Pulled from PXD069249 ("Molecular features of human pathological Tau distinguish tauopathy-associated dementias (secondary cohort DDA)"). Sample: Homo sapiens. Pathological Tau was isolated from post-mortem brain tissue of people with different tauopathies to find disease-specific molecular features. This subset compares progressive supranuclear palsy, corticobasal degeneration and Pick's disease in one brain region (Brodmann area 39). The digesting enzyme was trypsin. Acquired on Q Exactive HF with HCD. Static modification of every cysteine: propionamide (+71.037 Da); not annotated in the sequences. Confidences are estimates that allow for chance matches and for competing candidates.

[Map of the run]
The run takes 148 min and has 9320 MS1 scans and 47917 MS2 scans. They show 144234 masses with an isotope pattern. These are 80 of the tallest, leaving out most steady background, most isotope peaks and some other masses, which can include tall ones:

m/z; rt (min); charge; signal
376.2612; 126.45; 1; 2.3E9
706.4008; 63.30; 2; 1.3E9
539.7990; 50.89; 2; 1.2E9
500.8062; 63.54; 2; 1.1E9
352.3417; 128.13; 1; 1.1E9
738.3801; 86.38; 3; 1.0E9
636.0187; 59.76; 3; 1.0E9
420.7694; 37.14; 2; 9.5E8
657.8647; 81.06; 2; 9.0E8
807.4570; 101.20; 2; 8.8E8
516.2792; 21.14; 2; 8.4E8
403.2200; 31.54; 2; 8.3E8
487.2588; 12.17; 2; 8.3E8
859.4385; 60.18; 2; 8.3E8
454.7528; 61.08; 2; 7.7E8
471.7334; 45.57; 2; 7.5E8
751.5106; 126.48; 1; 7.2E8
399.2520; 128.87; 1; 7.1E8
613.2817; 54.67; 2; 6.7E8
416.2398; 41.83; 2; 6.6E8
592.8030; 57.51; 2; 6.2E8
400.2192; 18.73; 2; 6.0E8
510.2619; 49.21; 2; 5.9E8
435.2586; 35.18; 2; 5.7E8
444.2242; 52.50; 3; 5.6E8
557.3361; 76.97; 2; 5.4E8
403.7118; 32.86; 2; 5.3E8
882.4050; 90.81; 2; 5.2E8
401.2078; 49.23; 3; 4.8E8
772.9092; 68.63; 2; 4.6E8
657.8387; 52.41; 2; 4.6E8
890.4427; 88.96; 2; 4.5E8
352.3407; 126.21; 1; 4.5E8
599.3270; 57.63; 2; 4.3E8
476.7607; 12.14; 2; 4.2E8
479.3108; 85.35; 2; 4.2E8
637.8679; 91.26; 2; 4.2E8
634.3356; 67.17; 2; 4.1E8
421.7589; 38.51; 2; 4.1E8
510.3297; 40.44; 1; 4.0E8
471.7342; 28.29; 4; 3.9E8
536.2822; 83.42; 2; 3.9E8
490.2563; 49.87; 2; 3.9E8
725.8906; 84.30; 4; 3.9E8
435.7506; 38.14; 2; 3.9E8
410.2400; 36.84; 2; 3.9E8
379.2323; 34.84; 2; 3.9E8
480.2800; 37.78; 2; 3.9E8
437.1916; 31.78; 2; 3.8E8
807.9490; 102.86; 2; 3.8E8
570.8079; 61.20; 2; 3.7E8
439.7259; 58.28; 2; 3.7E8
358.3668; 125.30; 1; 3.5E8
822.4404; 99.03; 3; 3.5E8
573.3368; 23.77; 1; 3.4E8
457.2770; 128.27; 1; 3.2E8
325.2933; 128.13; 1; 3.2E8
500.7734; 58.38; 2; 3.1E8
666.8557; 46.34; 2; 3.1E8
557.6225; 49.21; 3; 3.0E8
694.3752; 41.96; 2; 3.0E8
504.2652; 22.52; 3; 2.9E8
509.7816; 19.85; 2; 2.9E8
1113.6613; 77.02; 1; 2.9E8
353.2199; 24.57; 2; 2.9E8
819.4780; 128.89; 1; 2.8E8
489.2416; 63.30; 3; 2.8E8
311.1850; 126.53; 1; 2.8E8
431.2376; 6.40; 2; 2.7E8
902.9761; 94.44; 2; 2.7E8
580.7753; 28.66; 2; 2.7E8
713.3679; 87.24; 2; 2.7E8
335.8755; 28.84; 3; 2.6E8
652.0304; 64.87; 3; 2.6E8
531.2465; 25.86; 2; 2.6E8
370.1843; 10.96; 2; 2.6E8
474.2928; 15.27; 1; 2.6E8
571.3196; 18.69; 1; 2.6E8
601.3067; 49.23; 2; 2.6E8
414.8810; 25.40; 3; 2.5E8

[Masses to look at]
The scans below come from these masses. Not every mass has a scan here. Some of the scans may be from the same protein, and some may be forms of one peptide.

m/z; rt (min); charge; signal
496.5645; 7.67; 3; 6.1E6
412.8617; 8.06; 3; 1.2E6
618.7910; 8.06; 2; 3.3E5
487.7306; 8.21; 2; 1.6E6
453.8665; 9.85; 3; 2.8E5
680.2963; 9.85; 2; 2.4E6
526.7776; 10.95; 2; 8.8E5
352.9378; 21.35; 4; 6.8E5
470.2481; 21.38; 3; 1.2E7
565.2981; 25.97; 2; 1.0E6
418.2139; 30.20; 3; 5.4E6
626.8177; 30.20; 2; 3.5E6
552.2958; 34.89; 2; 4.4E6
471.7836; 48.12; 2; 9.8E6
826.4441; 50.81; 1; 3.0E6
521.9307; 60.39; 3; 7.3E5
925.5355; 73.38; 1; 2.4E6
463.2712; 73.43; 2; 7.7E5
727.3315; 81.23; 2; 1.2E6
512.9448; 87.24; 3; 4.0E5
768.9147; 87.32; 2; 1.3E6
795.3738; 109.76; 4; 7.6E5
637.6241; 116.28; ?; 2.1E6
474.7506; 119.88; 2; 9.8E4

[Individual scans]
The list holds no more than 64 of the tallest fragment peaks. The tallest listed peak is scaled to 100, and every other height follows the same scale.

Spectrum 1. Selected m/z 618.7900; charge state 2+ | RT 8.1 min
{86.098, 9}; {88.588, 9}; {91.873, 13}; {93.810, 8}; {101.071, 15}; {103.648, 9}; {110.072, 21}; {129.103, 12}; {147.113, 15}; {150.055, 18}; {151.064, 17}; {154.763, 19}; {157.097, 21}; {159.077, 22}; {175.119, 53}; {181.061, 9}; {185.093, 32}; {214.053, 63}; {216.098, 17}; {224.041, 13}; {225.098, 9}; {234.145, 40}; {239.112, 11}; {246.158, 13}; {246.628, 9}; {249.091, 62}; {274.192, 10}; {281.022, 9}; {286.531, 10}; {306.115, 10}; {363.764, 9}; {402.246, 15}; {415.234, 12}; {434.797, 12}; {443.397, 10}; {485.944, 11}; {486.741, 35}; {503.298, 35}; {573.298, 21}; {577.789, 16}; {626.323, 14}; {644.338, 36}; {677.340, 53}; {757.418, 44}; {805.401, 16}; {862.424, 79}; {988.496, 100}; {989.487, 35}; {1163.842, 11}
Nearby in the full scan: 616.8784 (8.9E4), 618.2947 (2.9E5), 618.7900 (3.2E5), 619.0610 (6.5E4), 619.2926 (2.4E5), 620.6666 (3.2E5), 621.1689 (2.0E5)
Sequences that fit:
1) TM(ox)GCLATTHSK, 99%
From: 4-aminobutyrate aminotransferase, mitochondrial (ABAT, P80404)
Explained peaks:
immonium L/I	86.098
immonium H	110.072
y1-H2O	129.103
y1	147.113
b2-CH4SO	185.093
y2	234.145
b2	249.091
b3	306.115
y5	573.298
y6-H2O	626.323
y6	644.338
y7	757.418
y9	988.496

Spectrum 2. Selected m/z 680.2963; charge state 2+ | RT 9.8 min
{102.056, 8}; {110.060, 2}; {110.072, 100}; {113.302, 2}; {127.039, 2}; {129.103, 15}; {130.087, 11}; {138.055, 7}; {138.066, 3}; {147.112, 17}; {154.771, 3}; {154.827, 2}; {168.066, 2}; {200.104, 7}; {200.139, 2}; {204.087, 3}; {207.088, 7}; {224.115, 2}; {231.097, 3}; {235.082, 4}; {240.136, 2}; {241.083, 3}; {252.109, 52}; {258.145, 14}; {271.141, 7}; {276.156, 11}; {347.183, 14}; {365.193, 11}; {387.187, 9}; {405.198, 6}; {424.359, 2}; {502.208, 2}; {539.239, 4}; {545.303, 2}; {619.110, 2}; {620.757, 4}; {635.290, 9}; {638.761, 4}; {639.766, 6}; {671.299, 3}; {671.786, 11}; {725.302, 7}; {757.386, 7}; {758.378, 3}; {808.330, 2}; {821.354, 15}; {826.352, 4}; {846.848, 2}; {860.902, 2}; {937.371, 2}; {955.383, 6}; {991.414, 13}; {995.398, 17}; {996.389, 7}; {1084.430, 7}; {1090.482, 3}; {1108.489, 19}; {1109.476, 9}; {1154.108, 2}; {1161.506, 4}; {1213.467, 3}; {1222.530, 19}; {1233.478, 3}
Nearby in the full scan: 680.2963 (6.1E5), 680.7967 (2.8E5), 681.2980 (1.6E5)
Sequences that fit:
1) HNLCGETEEEK, 99%
From: Glutathione S-transferase Mu 1 (GSTM1, P09488) (or a close relative)
Explained peaks:
immonium E	102.056
immonium H	110.072
y1-H2O	129.103
y1-NH3	130.087
y1	147.112
a2	224.115
ET internal	231.097
b2-NH3	235.082
b2	252.109
y2-H2O	258.145
y2	276.156
b3-H2O	347.183
b3	365.193
y3-H2O	387.187
y3	405.198
b4	539.239
y5	635.290
p-H2O(2+)	671.299
p-NH3(2+)	671.786
b6	725.302
b7-H2O	808.330
y7	821.354
b7	826.352
b8-H2O	937.371
b8	955.383
y8	995.398
b9	1084.430
y9-H2O	1090.482
y9	1108.489
b10	1213.467
y10	1222.530

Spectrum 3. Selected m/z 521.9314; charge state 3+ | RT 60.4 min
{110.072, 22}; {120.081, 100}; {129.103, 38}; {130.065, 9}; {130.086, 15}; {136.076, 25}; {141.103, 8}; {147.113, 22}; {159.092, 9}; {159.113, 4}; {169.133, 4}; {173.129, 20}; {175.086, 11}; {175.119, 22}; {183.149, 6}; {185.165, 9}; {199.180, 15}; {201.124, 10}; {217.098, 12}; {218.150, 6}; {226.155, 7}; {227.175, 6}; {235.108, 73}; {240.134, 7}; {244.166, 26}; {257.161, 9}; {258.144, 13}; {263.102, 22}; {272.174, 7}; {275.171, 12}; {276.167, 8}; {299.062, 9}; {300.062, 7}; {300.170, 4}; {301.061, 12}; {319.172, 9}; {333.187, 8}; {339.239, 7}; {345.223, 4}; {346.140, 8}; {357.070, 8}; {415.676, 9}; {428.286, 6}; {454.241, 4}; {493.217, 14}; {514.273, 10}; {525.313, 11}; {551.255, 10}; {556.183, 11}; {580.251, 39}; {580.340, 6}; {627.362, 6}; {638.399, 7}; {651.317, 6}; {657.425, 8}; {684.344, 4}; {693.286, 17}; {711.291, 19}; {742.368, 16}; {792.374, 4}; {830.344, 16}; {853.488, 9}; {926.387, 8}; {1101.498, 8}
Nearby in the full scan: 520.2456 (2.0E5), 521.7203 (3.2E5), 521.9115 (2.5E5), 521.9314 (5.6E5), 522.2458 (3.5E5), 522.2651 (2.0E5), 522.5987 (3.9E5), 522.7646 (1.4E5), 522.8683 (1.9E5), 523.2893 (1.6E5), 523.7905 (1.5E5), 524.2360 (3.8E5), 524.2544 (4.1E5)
Sequences that fit:
1) KPIWLSQMSCSGR, 99%
From: CD5 antigen-like (CD5L, O43866)
Explained peaks:
immonium W	159.092
y1	175.119
b2	226.155
y3	319.172
b3	339.239
y4	493.217
b4	525.313
y5	580.251
b5	638.399
y6-H2O	693.286
y6	711.291
b7	853.488
y8	926.387

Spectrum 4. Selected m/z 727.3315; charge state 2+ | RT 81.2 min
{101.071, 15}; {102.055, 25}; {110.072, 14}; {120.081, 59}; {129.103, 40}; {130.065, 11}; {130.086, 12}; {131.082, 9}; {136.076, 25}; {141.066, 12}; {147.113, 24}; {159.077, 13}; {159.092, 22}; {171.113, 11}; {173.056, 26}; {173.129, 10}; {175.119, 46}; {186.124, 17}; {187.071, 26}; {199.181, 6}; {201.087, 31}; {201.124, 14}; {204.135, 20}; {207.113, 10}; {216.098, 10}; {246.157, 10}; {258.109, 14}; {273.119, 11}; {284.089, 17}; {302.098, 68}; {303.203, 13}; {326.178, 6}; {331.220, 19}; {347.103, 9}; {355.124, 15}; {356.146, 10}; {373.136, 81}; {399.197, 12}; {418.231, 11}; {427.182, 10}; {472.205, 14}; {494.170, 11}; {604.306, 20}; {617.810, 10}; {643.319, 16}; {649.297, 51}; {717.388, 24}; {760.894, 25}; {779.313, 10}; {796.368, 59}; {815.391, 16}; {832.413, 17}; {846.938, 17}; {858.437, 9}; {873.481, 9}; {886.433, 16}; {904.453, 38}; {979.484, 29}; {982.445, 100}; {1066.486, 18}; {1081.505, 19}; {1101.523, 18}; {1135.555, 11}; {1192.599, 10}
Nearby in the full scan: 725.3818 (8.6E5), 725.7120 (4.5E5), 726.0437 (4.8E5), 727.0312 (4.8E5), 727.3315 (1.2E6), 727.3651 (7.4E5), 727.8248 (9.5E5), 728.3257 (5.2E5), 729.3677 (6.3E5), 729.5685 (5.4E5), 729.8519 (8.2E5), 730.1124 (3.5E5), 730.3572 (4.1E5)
Sequences that fit:
1) DGEAVWFGCDVGK, 90%
From: Bleomycin hydrolase (BLMH, Q13867)
Explained peaks:
immonium E	102.055
immonium F	120.081
y1-H2O	129.103
y1-NH3	130.086
y1	147.113
GE-CO internal	159.077
immonium W	159.092
AV internal	171.113
b2	173.056
y2-H2O	186.124
GE internal	187.071
EA internal	201.087
y2	204.135
GEA internal	258.109
b3-H2O	284.089
b3	302.098
y3	303.203
GCD internal	347.103
b4-H2O	355.124
b4	373.136
y4	418.231
b5	472.205
FGCD internal	494.170
y6	649.297
y7	796.368
y8	982.445
y9	1081.505

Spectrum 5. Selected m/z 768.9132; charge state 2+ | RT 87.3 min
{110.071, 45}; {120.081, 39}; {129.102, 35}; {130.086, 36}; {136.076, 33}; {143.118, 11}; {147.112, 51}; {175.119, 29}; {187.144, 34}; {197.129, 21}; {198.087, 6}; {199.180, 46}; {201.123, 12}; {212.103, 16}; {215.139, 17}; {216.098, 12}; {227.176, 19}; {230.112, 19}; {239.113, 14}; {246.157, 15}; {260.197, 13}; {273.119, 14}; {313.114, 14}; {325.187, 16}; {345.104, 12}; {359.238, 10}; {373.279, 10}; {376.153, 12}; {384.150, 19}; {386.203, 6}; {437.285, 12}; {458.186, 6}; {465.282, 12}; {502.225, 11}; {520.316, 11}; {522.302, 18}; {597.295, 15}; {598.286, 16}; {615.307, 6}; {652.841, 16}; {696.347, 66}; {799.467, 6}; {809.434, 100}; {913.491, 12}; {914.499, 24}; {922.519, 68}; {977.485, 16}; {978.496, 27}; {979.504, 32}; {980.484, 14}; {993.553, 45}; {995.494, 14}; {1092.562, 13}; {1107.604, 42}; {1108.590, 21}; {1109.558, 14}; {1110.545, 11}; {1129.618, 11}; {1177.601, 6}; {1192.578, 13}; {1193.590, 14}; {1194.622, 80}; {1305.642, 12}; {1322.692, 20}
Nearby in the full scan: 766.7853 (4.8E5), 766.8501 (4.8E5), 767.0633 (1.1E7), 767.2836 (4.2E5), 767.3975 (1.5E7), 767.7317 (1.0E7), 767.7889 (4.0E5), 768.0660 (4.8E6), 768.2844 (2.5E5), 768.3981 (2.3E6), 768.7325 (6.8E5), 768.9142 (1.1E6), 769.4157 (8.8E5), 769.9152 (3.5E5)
Sequences that fit:
1) ITQSNAILCYIAR, 99%
From: Glutathione S-transferase Mu 1 (GSTM1, P09488) (or a close relative)
Explained peaks:
immonium Y	136.076
y1	175.119
a2	187.144
b2-H2O	197.129
QS-H2O internal	198.087
IL-CO internal	199.180
TQ-H2O internal	212.103
b2	215.139
QS internal	216.098
IL internal	227.176
TQ internal	230.112
y2	246.157
SNA internal	273.119
b3-H2O	325.187
y3	359.238
SNAI internal	386.203
y4	522.302
b6-H2O	597.295
b6-NH3	598.286
b6	615.307
y11-H2O(2+)	652.841
y5	696.347
y6	809.434
y7	922.519
y8	993.553
y9	1107.604
y10-NH3	1177.601
y10	1194.622
y11-NH3	1305.642
y11	1322.692

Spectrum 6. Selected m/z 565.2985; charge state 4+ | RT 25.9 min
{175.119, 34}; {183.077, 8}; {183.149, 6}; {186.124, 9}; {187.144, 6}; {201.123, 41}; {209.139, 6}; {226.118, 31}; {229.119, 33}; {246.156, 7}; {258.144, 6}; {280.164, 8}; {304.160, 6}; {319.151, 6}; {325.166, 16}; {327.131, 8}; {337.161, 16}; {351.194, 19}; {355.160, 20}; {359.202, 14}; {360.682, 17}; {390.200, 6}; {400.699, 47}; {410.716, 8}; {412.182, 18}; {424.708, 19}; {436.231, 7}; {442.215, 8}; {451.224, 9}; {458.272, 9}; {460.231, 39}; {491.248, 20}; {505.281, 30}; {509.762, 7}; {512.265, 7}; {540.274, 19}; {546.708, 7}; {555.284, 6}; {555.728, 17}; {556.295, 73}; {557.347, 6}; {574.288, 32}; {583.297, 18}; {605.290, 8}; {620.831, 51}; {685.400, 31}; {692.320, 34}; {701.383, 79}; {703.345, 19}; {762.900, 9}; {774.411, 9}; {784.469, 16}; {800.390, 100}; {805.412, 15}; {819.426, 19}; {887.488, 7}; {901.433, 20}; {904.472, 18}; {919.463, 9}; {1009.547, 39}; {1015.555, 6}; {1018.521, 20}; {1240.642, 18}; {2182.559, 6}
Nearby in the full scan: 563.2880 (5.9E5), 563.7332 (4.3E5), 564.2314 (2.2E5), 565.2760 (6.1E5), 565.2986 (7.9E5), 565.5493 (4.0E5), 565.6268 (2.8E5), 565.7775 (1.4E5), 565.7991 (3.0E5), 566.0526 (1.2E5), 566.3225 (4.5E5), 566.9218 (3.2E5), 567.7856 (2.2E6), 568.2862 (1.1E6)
Sequences that fit:
1) AQHVFQHAVPQEGKPITN(deam)QK, 55%
2) AQHVFQHAVPQEGKPITNQ(deam)K, 45%
Localization is not certain.
From: Bleomycin hydrolase (BLMH, Q13867)
Explained peaks for the leading candidate:
b2-NH3	183.077
y2-NH3	258.144
b3-H2O	319.151
b3	337.161
y6(2+)	351.194
PQE internal	355.160
y3	390.200
PQEG internal	412.182
b7(2+)	424.708
b4	436.231
b8-H2O(2+)	451.224
b8(2+)	460.231
y4	491.248
b9(2+)	509.762
QHVF internal	512.265
PQEGK internal	540.274
b5	583.297
y11(2+)	620.831
y6	701.383
y14(2+)	774.411
b15-NH3(2+)	819.426
b8-H2O	901.433
b8	919.463
y9	1015.555
b9	1018.521
y11	1240.642

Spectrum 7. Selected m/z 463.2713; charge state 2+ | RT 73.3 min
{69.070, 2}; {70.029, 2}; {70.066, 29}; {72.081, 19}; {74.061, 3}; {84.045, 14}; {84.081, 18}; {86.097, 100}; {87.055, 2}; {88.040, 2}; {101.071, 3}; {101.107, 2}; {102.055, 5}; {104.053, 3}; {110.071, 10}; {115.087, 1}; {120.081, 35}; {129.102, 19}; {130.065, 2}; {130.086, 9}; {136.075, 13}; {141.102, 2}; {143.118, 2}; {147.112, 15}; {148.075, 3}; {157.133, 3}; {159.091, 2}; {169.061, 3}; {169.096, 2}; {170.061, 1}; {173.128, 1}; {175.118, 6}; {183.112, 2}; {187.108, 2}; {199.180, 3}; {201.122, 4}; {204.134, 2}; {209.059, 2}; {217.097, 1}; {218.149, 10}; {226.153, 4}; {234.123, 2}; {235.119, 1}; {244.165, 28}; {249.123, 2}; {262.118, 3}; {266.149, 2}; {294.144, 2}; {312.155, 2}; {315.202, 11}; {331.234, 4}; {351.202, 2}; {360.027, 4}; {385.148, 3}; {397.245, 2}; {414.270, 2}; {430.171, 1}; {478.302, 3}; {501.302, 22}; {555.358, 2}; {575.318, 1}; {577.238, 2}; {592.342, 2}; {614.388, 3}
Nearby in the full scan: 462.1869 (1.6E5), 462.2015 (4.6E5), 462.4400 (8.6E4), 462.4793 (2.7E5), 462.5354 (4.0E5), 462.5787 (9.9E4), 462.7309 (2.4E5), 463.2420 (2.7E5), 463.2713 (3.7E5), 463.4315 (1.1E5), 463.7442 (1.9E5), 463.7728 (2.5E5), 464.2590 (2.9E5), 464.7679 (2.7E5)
Sequences that fit:
1) (pyro)-QSLLSVAPK, 99%
From: 4-aminobutyrate aminotransferase, mitochondrial (ABAT, P80404)
Explained peaks:
immonium P	70.066
immonium V	72.081
a1	84.045
immonium K-NH3	84.081
immonium L/I	86.097
immonium Q	101.071
immonium K	101.107
y1-H2O	129.102
y1-NH3	130.086
AP-CO internal	141.102
y1	147.112
AP internal	169.096
SL-CO internal	173.128
SL-H2O internal	183.112
SV internal	187.108
SL internal	201.122
y2-H2O	226.153
y2	244.165
b3-H2O	294.144
b3	312.155
y3	315.202
y4-NH3	397.245
y4	414.270
y5	501.302
y6	614.388

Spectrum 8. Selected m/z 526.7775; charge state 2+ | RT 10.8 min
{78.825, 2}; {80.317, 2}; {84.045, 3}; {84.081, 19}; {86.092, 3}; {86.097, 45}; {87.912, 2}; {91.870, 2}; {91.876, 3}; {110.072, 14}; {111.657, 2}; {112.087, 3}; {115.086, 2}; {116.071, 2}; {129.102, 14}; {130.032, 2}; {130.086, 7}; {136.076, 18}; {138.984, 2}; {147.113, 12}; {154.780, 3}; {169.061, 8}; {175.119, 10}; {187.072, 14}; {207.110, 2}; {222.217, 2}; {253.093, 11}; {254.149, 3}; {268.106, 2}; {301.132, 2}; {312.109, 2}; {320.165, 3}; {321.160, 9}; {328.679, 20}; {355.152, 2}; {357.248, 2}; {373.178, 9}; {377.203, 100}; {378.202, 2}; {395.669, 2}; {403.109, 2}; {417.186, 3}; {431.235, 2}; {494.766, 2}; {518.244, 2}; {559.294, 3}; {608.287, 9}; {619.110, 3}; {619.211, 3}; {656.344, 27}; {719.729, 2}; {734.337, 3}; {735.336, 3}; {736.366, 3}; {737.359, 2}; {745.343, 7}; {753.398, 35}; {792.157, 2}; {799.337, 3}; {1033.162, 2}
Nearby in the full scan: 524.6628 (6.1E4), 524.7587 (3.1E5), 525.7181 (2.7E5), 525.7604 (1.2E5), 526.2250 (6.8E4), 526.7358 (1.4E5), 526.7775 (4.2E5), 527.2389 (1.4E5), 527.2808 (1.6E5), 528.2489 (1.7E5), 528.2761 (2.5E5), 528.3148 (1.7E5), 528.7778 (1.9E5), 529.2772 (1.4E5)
Sequences that fit:
1) EGIPPQQQR, 99%
From: Ubiquitin-like protein NEDD8 (NEDD8, Q15843)
Explained peaks:
immonium E-H2O	84.045
immonium L/I	86.097
immonium R-NH3	112.087
b2-H2O	169.061
y1	175.119
b2	187.072
y5-NH3(2+)	320.165
y5(2+)	328.679
y6(2+)	377.203
y3	431.235
y4	559.294
y5	656.344
y6-NH3	736.366
y6	753.398

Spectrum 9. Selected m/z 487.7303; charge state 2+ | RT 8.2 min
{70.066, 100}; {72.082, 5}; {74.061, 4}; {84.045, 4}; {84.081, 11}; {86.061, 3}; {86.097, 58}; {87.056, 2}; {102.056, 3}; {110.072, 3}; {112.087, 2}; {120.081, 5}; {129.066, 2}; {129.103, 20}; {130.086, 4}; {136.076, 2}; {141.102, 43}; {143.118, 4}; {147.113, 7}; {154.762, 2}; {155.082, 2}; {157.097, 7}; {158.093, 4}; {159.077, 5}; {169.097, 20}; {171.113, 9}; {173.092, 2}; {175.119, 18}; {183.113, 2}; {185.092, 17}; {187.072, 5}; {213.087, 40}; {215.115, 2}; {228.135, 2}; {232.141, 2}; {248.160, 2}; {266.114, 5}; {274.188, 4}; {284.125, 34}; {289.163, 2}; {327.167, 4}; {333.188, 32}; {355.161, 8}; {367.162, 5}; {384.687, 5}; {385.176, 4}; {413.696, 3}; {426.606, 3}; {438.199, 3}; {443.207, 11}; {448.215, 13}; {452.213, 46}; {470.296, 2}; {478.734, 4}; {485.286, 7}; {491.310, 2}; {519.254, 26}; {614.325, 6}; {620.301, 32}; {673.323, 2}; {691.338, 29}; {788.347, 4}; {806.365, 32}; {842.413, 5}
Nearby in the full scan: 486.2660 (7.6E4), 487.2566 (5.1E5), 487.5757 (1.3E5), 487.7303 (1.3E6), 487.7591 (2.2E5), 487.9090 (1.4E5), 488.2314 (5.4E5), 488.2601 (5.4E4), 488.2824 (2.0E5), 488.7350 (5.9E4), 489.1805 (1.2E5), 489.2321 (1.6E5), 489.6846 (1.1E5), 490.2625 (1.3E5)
Sequences that fit:
1) APDATADTGR, 99%
From: Alpha-mannosidase 2C1 (MAN2C1, Q9NTJ4)
Explained peaks:
immonium P	70.066
immonium T	74.061
immonium R-NH3	112.087
a2	141.102
AT-H2O internal	155.082
y1-NH3	158.093
TG internal	159.077
b2	169.097
AT internal	173.092
y1	175.119
PD-CO internal	185.092
DA internal	187.072
PD internal	213.087
y2-NH3	215.115
y2	232.141
b3-H2O	266.114
b3	284.125
a4	327.167
y3	333.188
b4	355.161
PDAT internal	385.176
b5-H2O	438.199
y9-H2O(2+)	443.207
y4	448.215
y9(2+)	452.213
y5	519.254
y6	620.301
y7-H2O	673.323
y7	691.338
y8-H2O	788.347
y8	806.365

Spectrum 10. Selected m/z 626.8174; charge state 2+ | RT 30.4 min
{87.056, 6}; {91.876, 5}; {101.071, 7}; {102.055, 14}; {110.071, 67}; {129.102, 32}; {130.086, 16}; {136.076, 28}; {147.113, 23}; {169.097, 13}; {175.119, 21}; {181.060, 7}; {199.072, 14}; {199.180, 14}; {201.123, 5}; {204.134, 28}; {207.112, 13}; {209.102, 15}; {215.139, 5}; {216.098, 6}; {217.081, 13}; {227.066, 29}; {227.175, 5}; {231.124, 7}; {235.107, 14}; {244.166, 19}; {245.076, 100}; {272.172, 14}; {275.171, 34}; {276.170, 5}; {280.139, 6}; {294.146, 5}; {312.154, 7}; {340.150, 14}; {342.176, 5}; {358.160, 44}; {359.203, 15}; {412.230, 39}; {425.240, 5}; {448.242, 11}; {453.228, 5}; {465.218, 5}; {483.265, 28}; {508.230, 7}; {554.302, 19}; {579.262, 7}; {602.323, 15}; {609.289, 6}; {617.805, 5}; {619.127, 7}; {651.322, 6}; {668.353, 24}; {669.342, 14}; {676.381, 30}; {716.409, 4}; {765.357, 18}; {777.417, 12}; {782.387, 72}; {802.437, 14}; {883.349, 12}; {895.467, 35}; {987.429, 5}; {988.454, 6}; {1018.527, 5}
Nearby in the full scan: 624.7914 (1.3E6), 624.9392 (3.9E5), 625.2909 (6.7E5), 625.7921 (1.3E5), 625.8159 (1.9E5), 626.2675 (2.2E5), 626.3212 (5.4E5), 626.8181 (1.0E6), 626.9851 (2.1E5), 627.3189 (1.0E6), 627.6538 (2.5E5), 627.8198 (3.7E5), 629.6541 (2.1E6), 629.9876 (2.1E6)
Sequences that fit:
1) EDLLNNAAHAGK, 99%
From: 4-aminobutyrate aminotransferase, mitochondrial (ABAT, P80404)
Explained peaks:
immonium N	87.056
a1	102.055
immonium H	110.071
y1-H2O	129.102
y1-NH3	130.086
y1	147.113
LL-CO internal	199.180
y2	204.134
AH internal	209.102
a2	217.081
b2-H2O	227.066
LL internal	227.175
b2	245.076
y3	275.171
AAH internal	280.139
b3-H2O	340.150
LNN internal	342.176
b3	358.160
y4	412.230
y9(2+)	448.242
b4-H2O	453.228
y5	483.265
y6	554.302
p-H2O(2+)	617.805
y7-NH3	651.322
y7	668.353
y8-NH3	765.357
y8	782.387
y9	895.467

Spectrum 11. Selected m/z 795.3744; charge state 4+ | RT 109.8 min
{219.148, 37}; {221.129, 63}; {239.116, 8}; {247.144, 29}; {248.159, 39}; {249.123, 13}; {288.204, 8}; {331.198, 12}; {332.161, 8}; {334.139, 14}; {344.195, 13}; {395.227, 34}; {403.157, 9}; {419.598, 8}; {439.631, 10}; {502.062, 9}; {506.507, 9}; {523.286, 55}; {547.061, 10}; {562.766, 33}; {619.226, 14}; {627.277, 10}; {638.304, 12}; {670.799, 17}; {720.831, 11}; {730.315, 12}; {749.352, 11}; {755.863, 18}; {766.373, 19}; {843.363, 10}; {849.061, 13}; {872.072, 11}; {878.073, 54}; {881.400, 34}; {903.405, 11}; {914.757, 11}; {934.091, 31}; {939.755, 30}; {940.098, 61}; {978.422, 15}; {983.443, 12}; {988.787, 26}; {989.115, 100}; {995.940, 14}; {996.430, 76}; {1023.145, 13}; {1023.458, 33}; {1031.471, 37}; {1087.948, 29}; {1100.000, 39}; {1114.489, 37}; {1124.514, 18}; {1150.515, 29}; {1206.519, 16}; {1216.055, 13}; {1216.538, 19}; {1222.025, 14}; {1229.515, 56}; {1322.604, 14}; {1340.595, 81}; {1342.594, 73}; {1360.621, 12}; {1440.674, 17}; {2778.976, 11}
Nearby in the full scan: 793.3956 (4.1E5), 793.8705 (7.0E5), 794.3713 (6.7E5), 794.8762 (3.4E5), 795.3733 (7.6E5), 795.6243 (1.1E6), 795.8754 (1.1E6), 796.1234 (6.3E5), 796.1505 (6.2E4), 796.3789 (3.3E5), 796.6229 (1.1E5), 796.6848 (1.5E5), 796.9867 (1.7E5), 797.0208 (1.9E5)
Sequences that fit:
1) LTFGESLMTHAMTFTAVSEKDDQDGAFTK, 99%
From: Bleomycin hydrolase (BLMH, Q13867)
Explained peaks:
TF-CO internal	221.129
y2	248.159
TF internal	249.123
SLM internal	332.161
FGE internal	334.139
b3-H2O	344.195
y3	395.227
y5	523.286
y10(2+)	562.766
y11(2+)	627.277
y6	638.304
y12(2+)	670.799
y7-NH3	749.352
y14(2+)	755.863
y7	766.373
y8	881.400
y26(3+)	939.755
y9-H2O	978.422
y27(3+)	988.787
y18(2+)	995.940
y9	996.430
y19(2+)	1031.471
y20(2+)	1100.000
y10	1124.514
y21(2+)	1150.515
y22(2+)	1216.055
y12-H2O	1322.604
y12	1340.595

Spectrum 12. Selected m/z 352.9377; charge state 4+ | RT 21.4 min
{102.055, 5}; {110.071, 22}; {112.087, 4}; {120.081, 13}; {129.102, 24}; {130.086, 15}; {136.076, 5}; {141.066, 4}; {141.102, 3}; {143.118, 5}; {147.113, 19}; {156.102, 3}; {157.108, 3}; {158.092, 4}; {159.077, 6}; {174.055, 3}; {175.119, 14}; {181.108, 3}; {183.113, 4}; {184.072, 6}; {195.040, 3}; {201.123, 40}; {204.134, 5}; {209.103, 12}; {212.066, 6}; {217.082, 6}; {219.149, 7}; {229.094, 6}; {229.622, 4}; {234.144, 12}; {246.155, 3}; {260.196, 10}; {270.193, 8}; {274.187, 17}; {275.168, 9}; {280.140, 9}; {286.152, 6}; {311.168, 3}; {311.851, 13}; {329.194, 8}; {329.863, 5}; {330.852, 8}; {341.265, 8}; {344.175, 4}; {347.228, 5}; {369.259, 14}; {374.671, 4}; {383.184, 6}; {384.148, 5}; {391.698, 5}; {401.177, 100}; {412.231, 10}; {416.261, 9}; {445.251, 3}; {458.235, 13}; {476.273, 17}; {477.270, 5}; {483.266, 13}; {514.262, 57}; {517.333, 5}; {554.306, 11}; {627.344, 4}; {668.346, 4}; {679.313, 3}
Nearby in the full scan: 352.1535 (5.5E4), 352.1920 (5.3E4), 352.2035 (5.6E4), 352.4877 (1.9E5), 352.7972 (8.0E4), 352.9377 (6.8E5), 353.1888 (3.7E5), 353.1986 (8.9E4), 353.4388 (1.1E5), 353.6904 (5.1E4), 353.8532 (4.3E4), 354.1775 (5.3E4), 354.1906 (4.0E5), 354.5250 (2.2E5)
Relative to scan 10, the neutral mass is about 156.10 Da heavier. Recurring here: scan 10's y1, y2, y3, y4, y5, y6 and y7. Moved by the same mass: that scan's b2 to 401.177 (b3 here), b3 to 514.262 (b4 here).
Sequences that fit:
1) REDLLNNAAHAGK, 99%
From: 4-aminobutyrate aminotransferase, mitochondrial (ABAT, P80404)
Explained peaks:
immonium E	102.055
immonium H	110.071
immonium R-NH3	112.087
y1-H2O	129.102
y1-NH3	130.086
y1	147.113
AH-CO internal	181.108
y2	204.134
AH internal	209.103
NN internal	229.094
y3	275.168
AAH internal	280.140
b2	286.152
y8-NH3(2+)	383.184
b3-NH3	384.148
y8(2+)	391.698
b3	401.177
y4	412.231
y5	483.266
b4	514.262
y6	554.306
b5	627.344
y7	668.346

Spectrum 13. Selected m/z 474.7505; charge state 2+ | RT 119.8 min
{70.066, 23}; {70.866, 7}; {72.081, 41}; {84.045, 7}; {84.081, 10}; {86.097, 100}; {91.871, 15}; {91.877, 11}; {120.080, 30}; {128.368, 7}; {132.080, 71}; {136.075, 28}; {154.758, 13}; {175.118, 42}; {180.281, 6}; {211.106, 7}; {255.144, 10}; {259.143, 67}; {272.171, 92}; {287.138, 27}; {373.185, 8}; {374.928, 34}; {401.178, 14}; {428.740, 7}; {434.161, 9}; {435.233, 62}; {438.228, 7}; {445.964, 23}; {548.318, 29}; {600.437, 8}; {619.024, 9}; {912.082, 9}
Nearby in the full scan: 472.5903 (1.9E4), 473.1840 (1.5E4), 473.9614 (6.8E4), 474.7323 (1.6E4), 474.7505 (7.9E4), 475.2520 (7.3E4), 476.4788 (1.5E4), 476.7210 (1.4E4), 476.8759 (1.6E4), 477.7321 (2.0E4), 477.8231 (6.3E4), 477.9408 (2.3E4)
Sequences that fit:
1) NGTQLM(ox)IR, 35%
From: Tyrosyl-DNA phosphodiesterase 1 (TDP1, Q9NUW8), if the peptide is right
Explained peaks:
immonium Q-NH3	84.045
immonium L/I	86.097
y1	175.118
GTQ internal	287.138
a4	373.185
b4	401.178
y3	435.233
y4	548.318

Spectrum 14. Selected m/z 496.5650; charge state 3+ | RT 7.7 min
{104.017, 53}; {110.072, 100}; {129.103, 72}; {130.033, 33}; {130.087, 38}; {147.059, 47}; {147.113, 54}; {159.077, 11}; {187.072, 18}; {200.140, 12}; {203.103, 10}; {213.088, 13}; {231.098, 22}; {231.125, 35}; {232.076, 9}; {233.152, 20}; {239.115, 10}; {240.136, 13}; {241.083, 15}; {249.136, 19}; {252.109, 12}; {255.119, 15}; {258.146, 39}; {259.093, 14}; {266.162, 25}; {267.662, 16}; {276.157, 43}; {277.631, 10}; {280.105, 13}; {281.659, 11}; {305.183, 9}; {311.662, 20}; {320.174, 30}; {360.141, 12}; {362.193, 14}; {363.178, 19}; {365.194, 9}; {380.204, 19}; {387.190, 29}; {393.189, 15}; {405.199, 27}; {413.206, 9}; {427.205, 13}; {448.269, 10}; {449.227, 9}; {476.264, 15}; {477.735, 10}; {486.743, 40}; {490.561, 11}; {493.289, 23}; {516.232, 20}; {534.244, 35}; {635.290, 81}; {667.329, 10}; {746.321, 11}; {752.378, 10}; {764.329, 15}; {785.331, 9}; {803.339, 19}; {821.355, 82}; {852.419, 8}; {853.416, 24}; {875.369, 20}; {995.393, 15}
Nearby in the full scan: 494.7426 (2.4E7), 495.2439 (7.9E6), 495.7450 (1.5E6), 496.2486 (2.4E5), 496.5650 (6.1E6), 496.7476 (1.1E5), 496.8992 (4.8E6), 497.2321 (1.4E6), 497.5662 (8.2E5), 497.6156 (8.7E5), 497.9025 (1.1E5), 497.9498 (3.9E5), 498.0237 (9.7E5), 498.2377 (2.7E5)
Against scan 2, this peptide measures about 128.10 Da heavier. Shared peaks include scan 2's y1, y2, y3, y5, y7 and y8. Shifted by that mass: scan 2's b2 to 380.204 (b3 here), b3 to 493.289 (b4 here).
Sequences that fit:
1) KHNLCGETEEEK, 99%
From: Glutathione S-transferase Mu 1 (GSTM1, P09488) (or a close relative)
Explained peaks:
immonium H	110.072
y1-H2O	129.103
y1-NH3	130.087
y1	147.113
GE-CO internal	159.077
GE internal	187.072
y3(2+)	203.103
ET-H2O internal	213.088
ET internal	231.098
CG internal	232.076
EE-H2O internal	241.083
b2-NH3	249.136
HN internal	252.109
y2-H2O	258.146
EE internal	259.093
b2	266.162
y2	276.157
ETE internal	360.141
b3-H2O	362.193
b3-NH3	363.178
HNL internal	365.194
b3	380.204
y3-H2O	387.190
y3	405.199
b7(2+)	427.205
b4-NH3	476.264
p-H2O(3+)	490.561
b4	493.289
y4-H2O	516.232
y4	534.244
y5	635.290
y6-H2O	746.321
y6	764.329
y7-H2O	803.339
y7	821.355
y8	995.393

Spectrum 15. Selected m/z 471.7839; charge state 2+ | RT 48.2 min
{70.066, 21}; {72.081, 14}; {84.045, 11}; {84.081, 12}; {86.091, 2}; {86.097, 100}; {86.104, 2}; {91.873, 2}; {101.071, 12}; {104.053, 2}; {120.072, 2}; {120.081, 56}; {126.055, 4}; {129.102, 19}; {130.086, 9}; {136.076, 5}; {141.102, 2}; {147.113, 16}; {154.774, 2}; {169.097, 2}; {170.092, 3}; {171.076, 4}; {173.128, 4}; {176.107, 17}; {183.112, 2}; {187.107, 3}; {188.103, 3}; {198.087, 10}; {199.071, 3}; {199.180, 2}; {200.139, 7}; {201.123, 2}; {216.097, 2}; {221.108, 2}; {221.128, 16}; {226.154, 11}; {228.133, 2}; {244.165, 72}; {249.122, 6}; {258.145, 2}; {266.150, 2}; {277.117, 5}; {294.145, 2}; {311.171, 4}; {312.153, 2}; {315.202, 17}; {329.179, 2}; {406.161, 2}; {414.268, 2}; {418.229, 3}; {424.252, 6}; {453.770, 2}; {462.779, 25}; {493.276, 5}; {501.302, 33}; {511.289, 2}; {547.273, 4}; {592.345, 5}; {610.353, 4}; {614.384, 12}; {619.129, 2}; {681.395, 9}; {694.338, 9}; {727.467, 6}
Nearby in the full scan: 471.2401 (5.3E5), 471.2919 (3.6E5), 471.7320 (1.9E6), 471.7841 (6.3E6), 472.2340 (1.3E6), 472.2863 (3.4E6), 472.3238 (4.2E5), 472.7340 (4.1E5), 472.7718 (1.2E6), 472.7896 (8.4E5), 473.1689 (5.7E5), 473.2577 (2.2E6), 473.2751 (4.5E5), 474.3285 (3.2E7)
Compared with scan 7, this peptide measures about 17.03 Da heavier. Recurring here: scan 7's y1, y2, y3, y4, y5 and y6. Shifted by that mass: scan 7's b3 to 329.179.
Sequences that fit:
1) QSLLSVAPK, 99%
From: 4-aminobutyrate aminotransferase, mitochondrial (ABAT, P80404)
Explained peaks:
immonium P	70.066
immonium V	72.081
immonium Q-NH3	84.045
immonium K-NH3	84.081
immonium L/I	86.097
a1	101.071
y1-H2O	129.102
y1-NH3	130.086
AP-CO internal	141.102
y1	147.113
AP internal	169.097
SL-CO internal	173.128
SL-H2O internal	183.112
SV internal	187.107
a2	188.103
b2-H2O	198.087
b2-NH3	199.071
SL internal	201.123
b2	216.097
y2-H2O	226.154
y2	244.165
SVA internal	258.145
b3-H2O	311.171
b3-NH3	312.153
y3	315.202
b3	329.179
y4	414.268
b4-H2O	424.252
p-H2O(2+)	462.779
y5	501.302
b5-H2O	511.289
b6-H2O	610.353
y6	614.384
b7-H2O	681.395
y7	727.467

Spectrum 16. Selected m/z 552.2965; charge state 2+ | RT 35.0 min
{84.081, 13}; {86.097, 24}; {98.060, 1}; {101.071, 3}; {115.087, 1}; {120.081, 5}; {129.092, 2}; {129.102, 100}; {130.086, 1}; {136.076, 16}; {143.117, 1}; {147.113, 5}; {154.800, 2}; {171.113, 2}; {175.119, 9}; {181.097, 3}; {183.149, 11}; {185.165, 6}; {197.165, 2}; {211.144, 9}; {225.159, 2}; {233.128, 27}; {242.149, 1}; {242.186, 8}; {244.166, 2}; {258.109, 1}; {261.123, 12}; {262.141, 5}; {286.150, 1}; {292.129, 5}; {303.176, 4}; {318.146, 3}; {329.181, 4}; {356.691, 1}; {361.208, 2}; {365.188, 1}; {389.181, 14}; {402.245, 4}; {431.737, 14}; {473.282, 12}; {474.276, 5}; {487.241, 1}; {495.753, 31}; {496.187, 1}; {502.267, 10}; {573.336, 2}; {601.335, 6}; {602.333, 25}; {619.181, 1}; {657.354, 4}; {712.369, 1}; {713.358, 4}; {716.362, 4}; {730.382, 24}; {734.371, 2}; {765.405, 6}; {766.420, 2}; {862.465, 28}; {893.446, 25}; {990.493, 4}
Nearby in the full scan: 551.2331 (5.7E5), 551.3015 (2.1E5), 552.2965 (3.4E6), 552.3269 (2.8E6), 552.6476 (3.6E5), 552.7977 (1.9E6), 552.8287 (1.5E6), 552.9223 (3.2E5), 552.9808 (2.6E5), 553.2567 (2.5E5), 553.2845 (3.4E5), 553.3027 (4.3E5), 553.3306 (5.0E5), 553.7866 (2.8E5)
Sequences that fit:
1) LPYQEAVQR, 99%
From: Alpha-mannosidase 2C1 (MAN2C1, Q9NTJ4)
Explained peaks:
immonium L/I	86.097
immonium Q	101.071
immonium Y	136.076
AV-CO internal	143.117
AV internal	171.113
y1	175.119
a2	183.149
b2	211.144
PY-CO internal	233.128
QE internal	258.109
PY internal	261.123
y2-NH3	286.150
YQ internal	292.129
y2	303.176
y6-H2O(2+)	356.691
PYQ internal	389.181
y3	402.245
y4	473.282
y8-NH3(2+)	487.241
y8(2+)	495.753
b4	502.267
y6-H2O	712.369
y6-NH3	713.358
y6	730.382
y7	893.446
y8	990.493

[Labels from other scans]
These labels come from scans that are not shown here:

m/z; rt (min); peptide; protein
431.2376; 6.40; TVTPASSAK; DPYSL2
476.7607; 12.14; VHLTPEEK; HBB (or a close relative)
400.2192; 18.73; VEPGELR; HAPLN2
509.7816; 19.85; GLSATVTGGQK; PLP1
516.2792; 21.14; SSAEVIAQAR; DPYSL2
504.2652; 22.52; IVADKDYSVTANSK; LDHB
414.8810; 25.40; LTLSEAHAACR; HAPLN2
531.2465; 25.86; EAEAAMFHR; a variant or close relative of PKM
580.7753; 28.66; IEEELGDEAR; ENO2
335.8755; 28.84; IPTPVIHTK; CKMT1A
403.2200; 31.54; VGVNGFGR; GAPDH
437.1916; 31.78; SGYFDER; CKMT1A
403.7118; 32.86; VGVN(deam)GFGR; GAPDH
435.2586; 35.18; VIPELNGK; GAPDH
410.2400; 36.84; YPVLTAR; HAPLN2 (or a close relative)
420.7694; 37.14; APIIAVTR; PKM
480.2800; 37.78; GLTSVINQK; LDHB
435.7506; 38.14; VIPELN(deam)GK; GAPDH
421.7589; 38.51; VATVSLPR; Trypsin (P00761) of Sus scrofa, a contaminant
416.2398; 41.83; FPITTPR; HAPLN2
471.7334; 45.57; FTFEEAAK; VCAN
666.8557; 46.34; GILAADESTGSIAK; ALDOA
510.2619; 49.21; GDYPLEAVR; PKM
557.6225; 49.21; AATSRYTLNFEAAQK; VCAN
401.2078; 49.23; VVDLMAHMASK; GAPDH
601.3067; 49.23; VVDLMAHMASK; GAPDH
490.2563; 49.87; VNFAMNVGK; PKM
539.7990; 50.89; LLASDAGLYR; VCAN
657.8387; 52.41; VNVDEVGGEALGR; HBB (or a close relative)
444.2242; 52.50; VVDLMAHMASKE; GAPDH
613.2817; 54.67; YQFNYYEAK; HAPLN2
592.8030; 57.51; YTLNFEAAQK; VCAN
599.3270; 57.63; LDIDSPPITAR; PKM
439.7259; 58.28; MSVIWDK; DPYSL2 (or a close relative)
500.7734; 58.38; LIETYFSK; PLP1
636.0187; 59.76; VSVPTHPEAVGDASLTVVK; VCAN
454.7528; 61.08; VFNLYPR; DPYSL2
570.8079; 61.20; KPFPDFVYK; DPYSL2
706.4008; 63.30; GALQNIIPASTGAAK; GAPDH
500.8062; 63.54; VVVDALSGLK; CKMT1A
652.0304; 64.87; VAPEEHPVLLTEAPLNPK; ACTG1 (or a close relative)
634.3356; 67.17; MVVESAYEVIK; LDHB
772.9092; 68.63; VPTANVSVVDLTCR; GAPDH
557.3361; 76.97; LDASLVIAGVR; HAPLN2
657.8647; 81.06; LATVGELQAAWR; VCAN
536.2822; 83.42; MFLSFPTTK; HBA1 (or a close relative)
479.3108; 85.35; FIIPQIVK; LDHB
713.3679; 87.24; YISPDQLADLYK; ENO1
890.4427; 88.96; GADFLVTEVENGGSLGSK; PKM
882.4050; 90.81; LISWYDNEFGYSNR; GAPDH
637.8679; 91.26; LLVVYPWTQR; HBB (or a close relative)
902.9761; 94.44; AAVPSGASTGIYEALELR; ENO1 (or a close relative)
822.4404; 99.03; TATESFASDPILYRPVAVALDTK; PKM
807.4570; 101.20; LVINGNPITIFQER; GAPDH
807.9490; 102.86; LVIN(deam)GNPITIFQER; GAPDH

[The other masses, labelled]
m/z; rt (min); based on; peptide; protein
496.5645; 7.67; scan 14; KHNLCGETEEEK; GSTM1 (or a close relative)
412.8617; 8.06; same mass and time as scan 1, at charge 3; TM(ox)GCLATTHSK; ABAT
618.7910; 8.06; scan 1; TM(ox)GCLATTHSK; ABAT
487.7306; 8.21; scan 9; APDATADTGR; MAN2C1
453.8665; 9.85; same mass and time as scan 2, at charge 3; HNLCGETEEEK; GSTM1 (or a close relative)
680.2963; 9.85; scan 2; HNLCGETEEEK; GSTM1 (or a close relative)
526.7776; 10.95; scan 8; EGIPPQQQR; NEDD8
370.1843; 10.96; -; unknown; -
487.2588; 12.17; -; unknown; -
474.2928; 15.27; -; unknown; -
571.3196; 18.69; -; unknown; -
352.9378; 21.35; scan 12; REDLLNNAAHAGK; ABAT
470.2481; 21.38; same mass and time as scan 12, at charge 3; REDLLNNAAHAGK; ABAT
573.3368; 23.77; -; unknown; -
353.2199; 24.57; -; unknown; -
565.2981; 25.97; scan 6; AQHVFQHAVPQEGKPITN(deam)QK (site uncertain); BLMH
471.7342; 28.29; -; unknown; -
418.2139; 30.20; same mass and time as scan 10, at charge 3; EDLLNNAAHAGK; ABAT
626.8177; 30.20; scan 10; EDLLNNAAHAGK; ABAT
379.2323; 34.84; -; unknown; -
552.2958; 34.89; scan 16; LPYQEAVQR; MAN2C1
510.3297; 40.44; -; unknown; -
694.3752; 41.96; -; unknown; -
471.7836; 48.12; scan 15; QSLLSVAPK; ABAT
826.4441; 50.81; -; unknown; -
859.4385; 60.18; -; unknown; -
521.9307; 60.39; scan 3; KPIWLSQMSCSGR; CD5L
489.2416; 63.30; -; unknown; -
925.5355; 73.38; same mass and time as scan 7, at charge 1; (pyro)-QSLLSVAPK; ABAT
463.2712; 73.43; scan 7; (pyro)-QSLLSVAPK; ABAT
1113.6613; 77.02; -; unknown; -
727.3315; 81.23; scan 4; DGEAVWFGCDVGK; BLMH
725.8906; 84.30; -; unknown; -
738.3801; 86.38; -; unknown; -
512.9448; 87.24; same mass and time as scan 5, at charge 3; ITQSNAILCYIAR; GSTM1 (or a close relative)
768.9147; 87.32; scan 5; ITQSNAILCYIAR; GSTM1 (or a close relative)
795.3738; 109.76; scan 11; LTFGESLMTHAMTFTAVSEKDDQDGAFTK; BLMH
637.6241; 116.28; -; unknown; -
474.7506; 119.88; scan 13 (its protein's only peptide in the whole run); NGTQLM(ox)IR (only a guess); TDP1, if the peptide is right (rests on one peptide)
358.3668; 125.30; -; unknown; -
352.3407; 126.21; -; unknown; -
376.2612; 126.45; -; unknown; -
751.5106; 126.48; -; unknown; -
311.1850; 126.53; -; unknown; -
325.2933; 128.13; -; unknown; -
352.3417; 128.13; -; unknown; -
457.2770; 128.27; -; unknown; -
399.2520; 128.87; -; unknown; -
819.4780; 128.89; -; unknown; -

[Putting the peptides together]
- Scans 1, 7, 10, 12 and 15: 4 peptides of 4-aminobutyrate aminotransferase, mitochondrial (ABAT, P80404). These scans cover residues 145-153, 221-231 and 401-413 of its 500 residues.
- Scans 2, 5 and 14: 3 peptides of Glutathione S-transferase Mu 1 (GSTM1, P09488). These scans cover residues 70-94 of its 218 residues. Each could also come from a close relative.
- Scans 4, 6 and 11: 3 peptides of Bleomycin hydrolase (BLMH, Q13867). These scans cover residues 49-68, 318-330 and 363-391 of its 455 residues.
- Scans 9 and 16: 2 peptides of Alpha-mannosidase 2C1 (MAN2C1, Q9NTJ4). These scans cover residues 54-62 and 892-901 of its 1040 residues.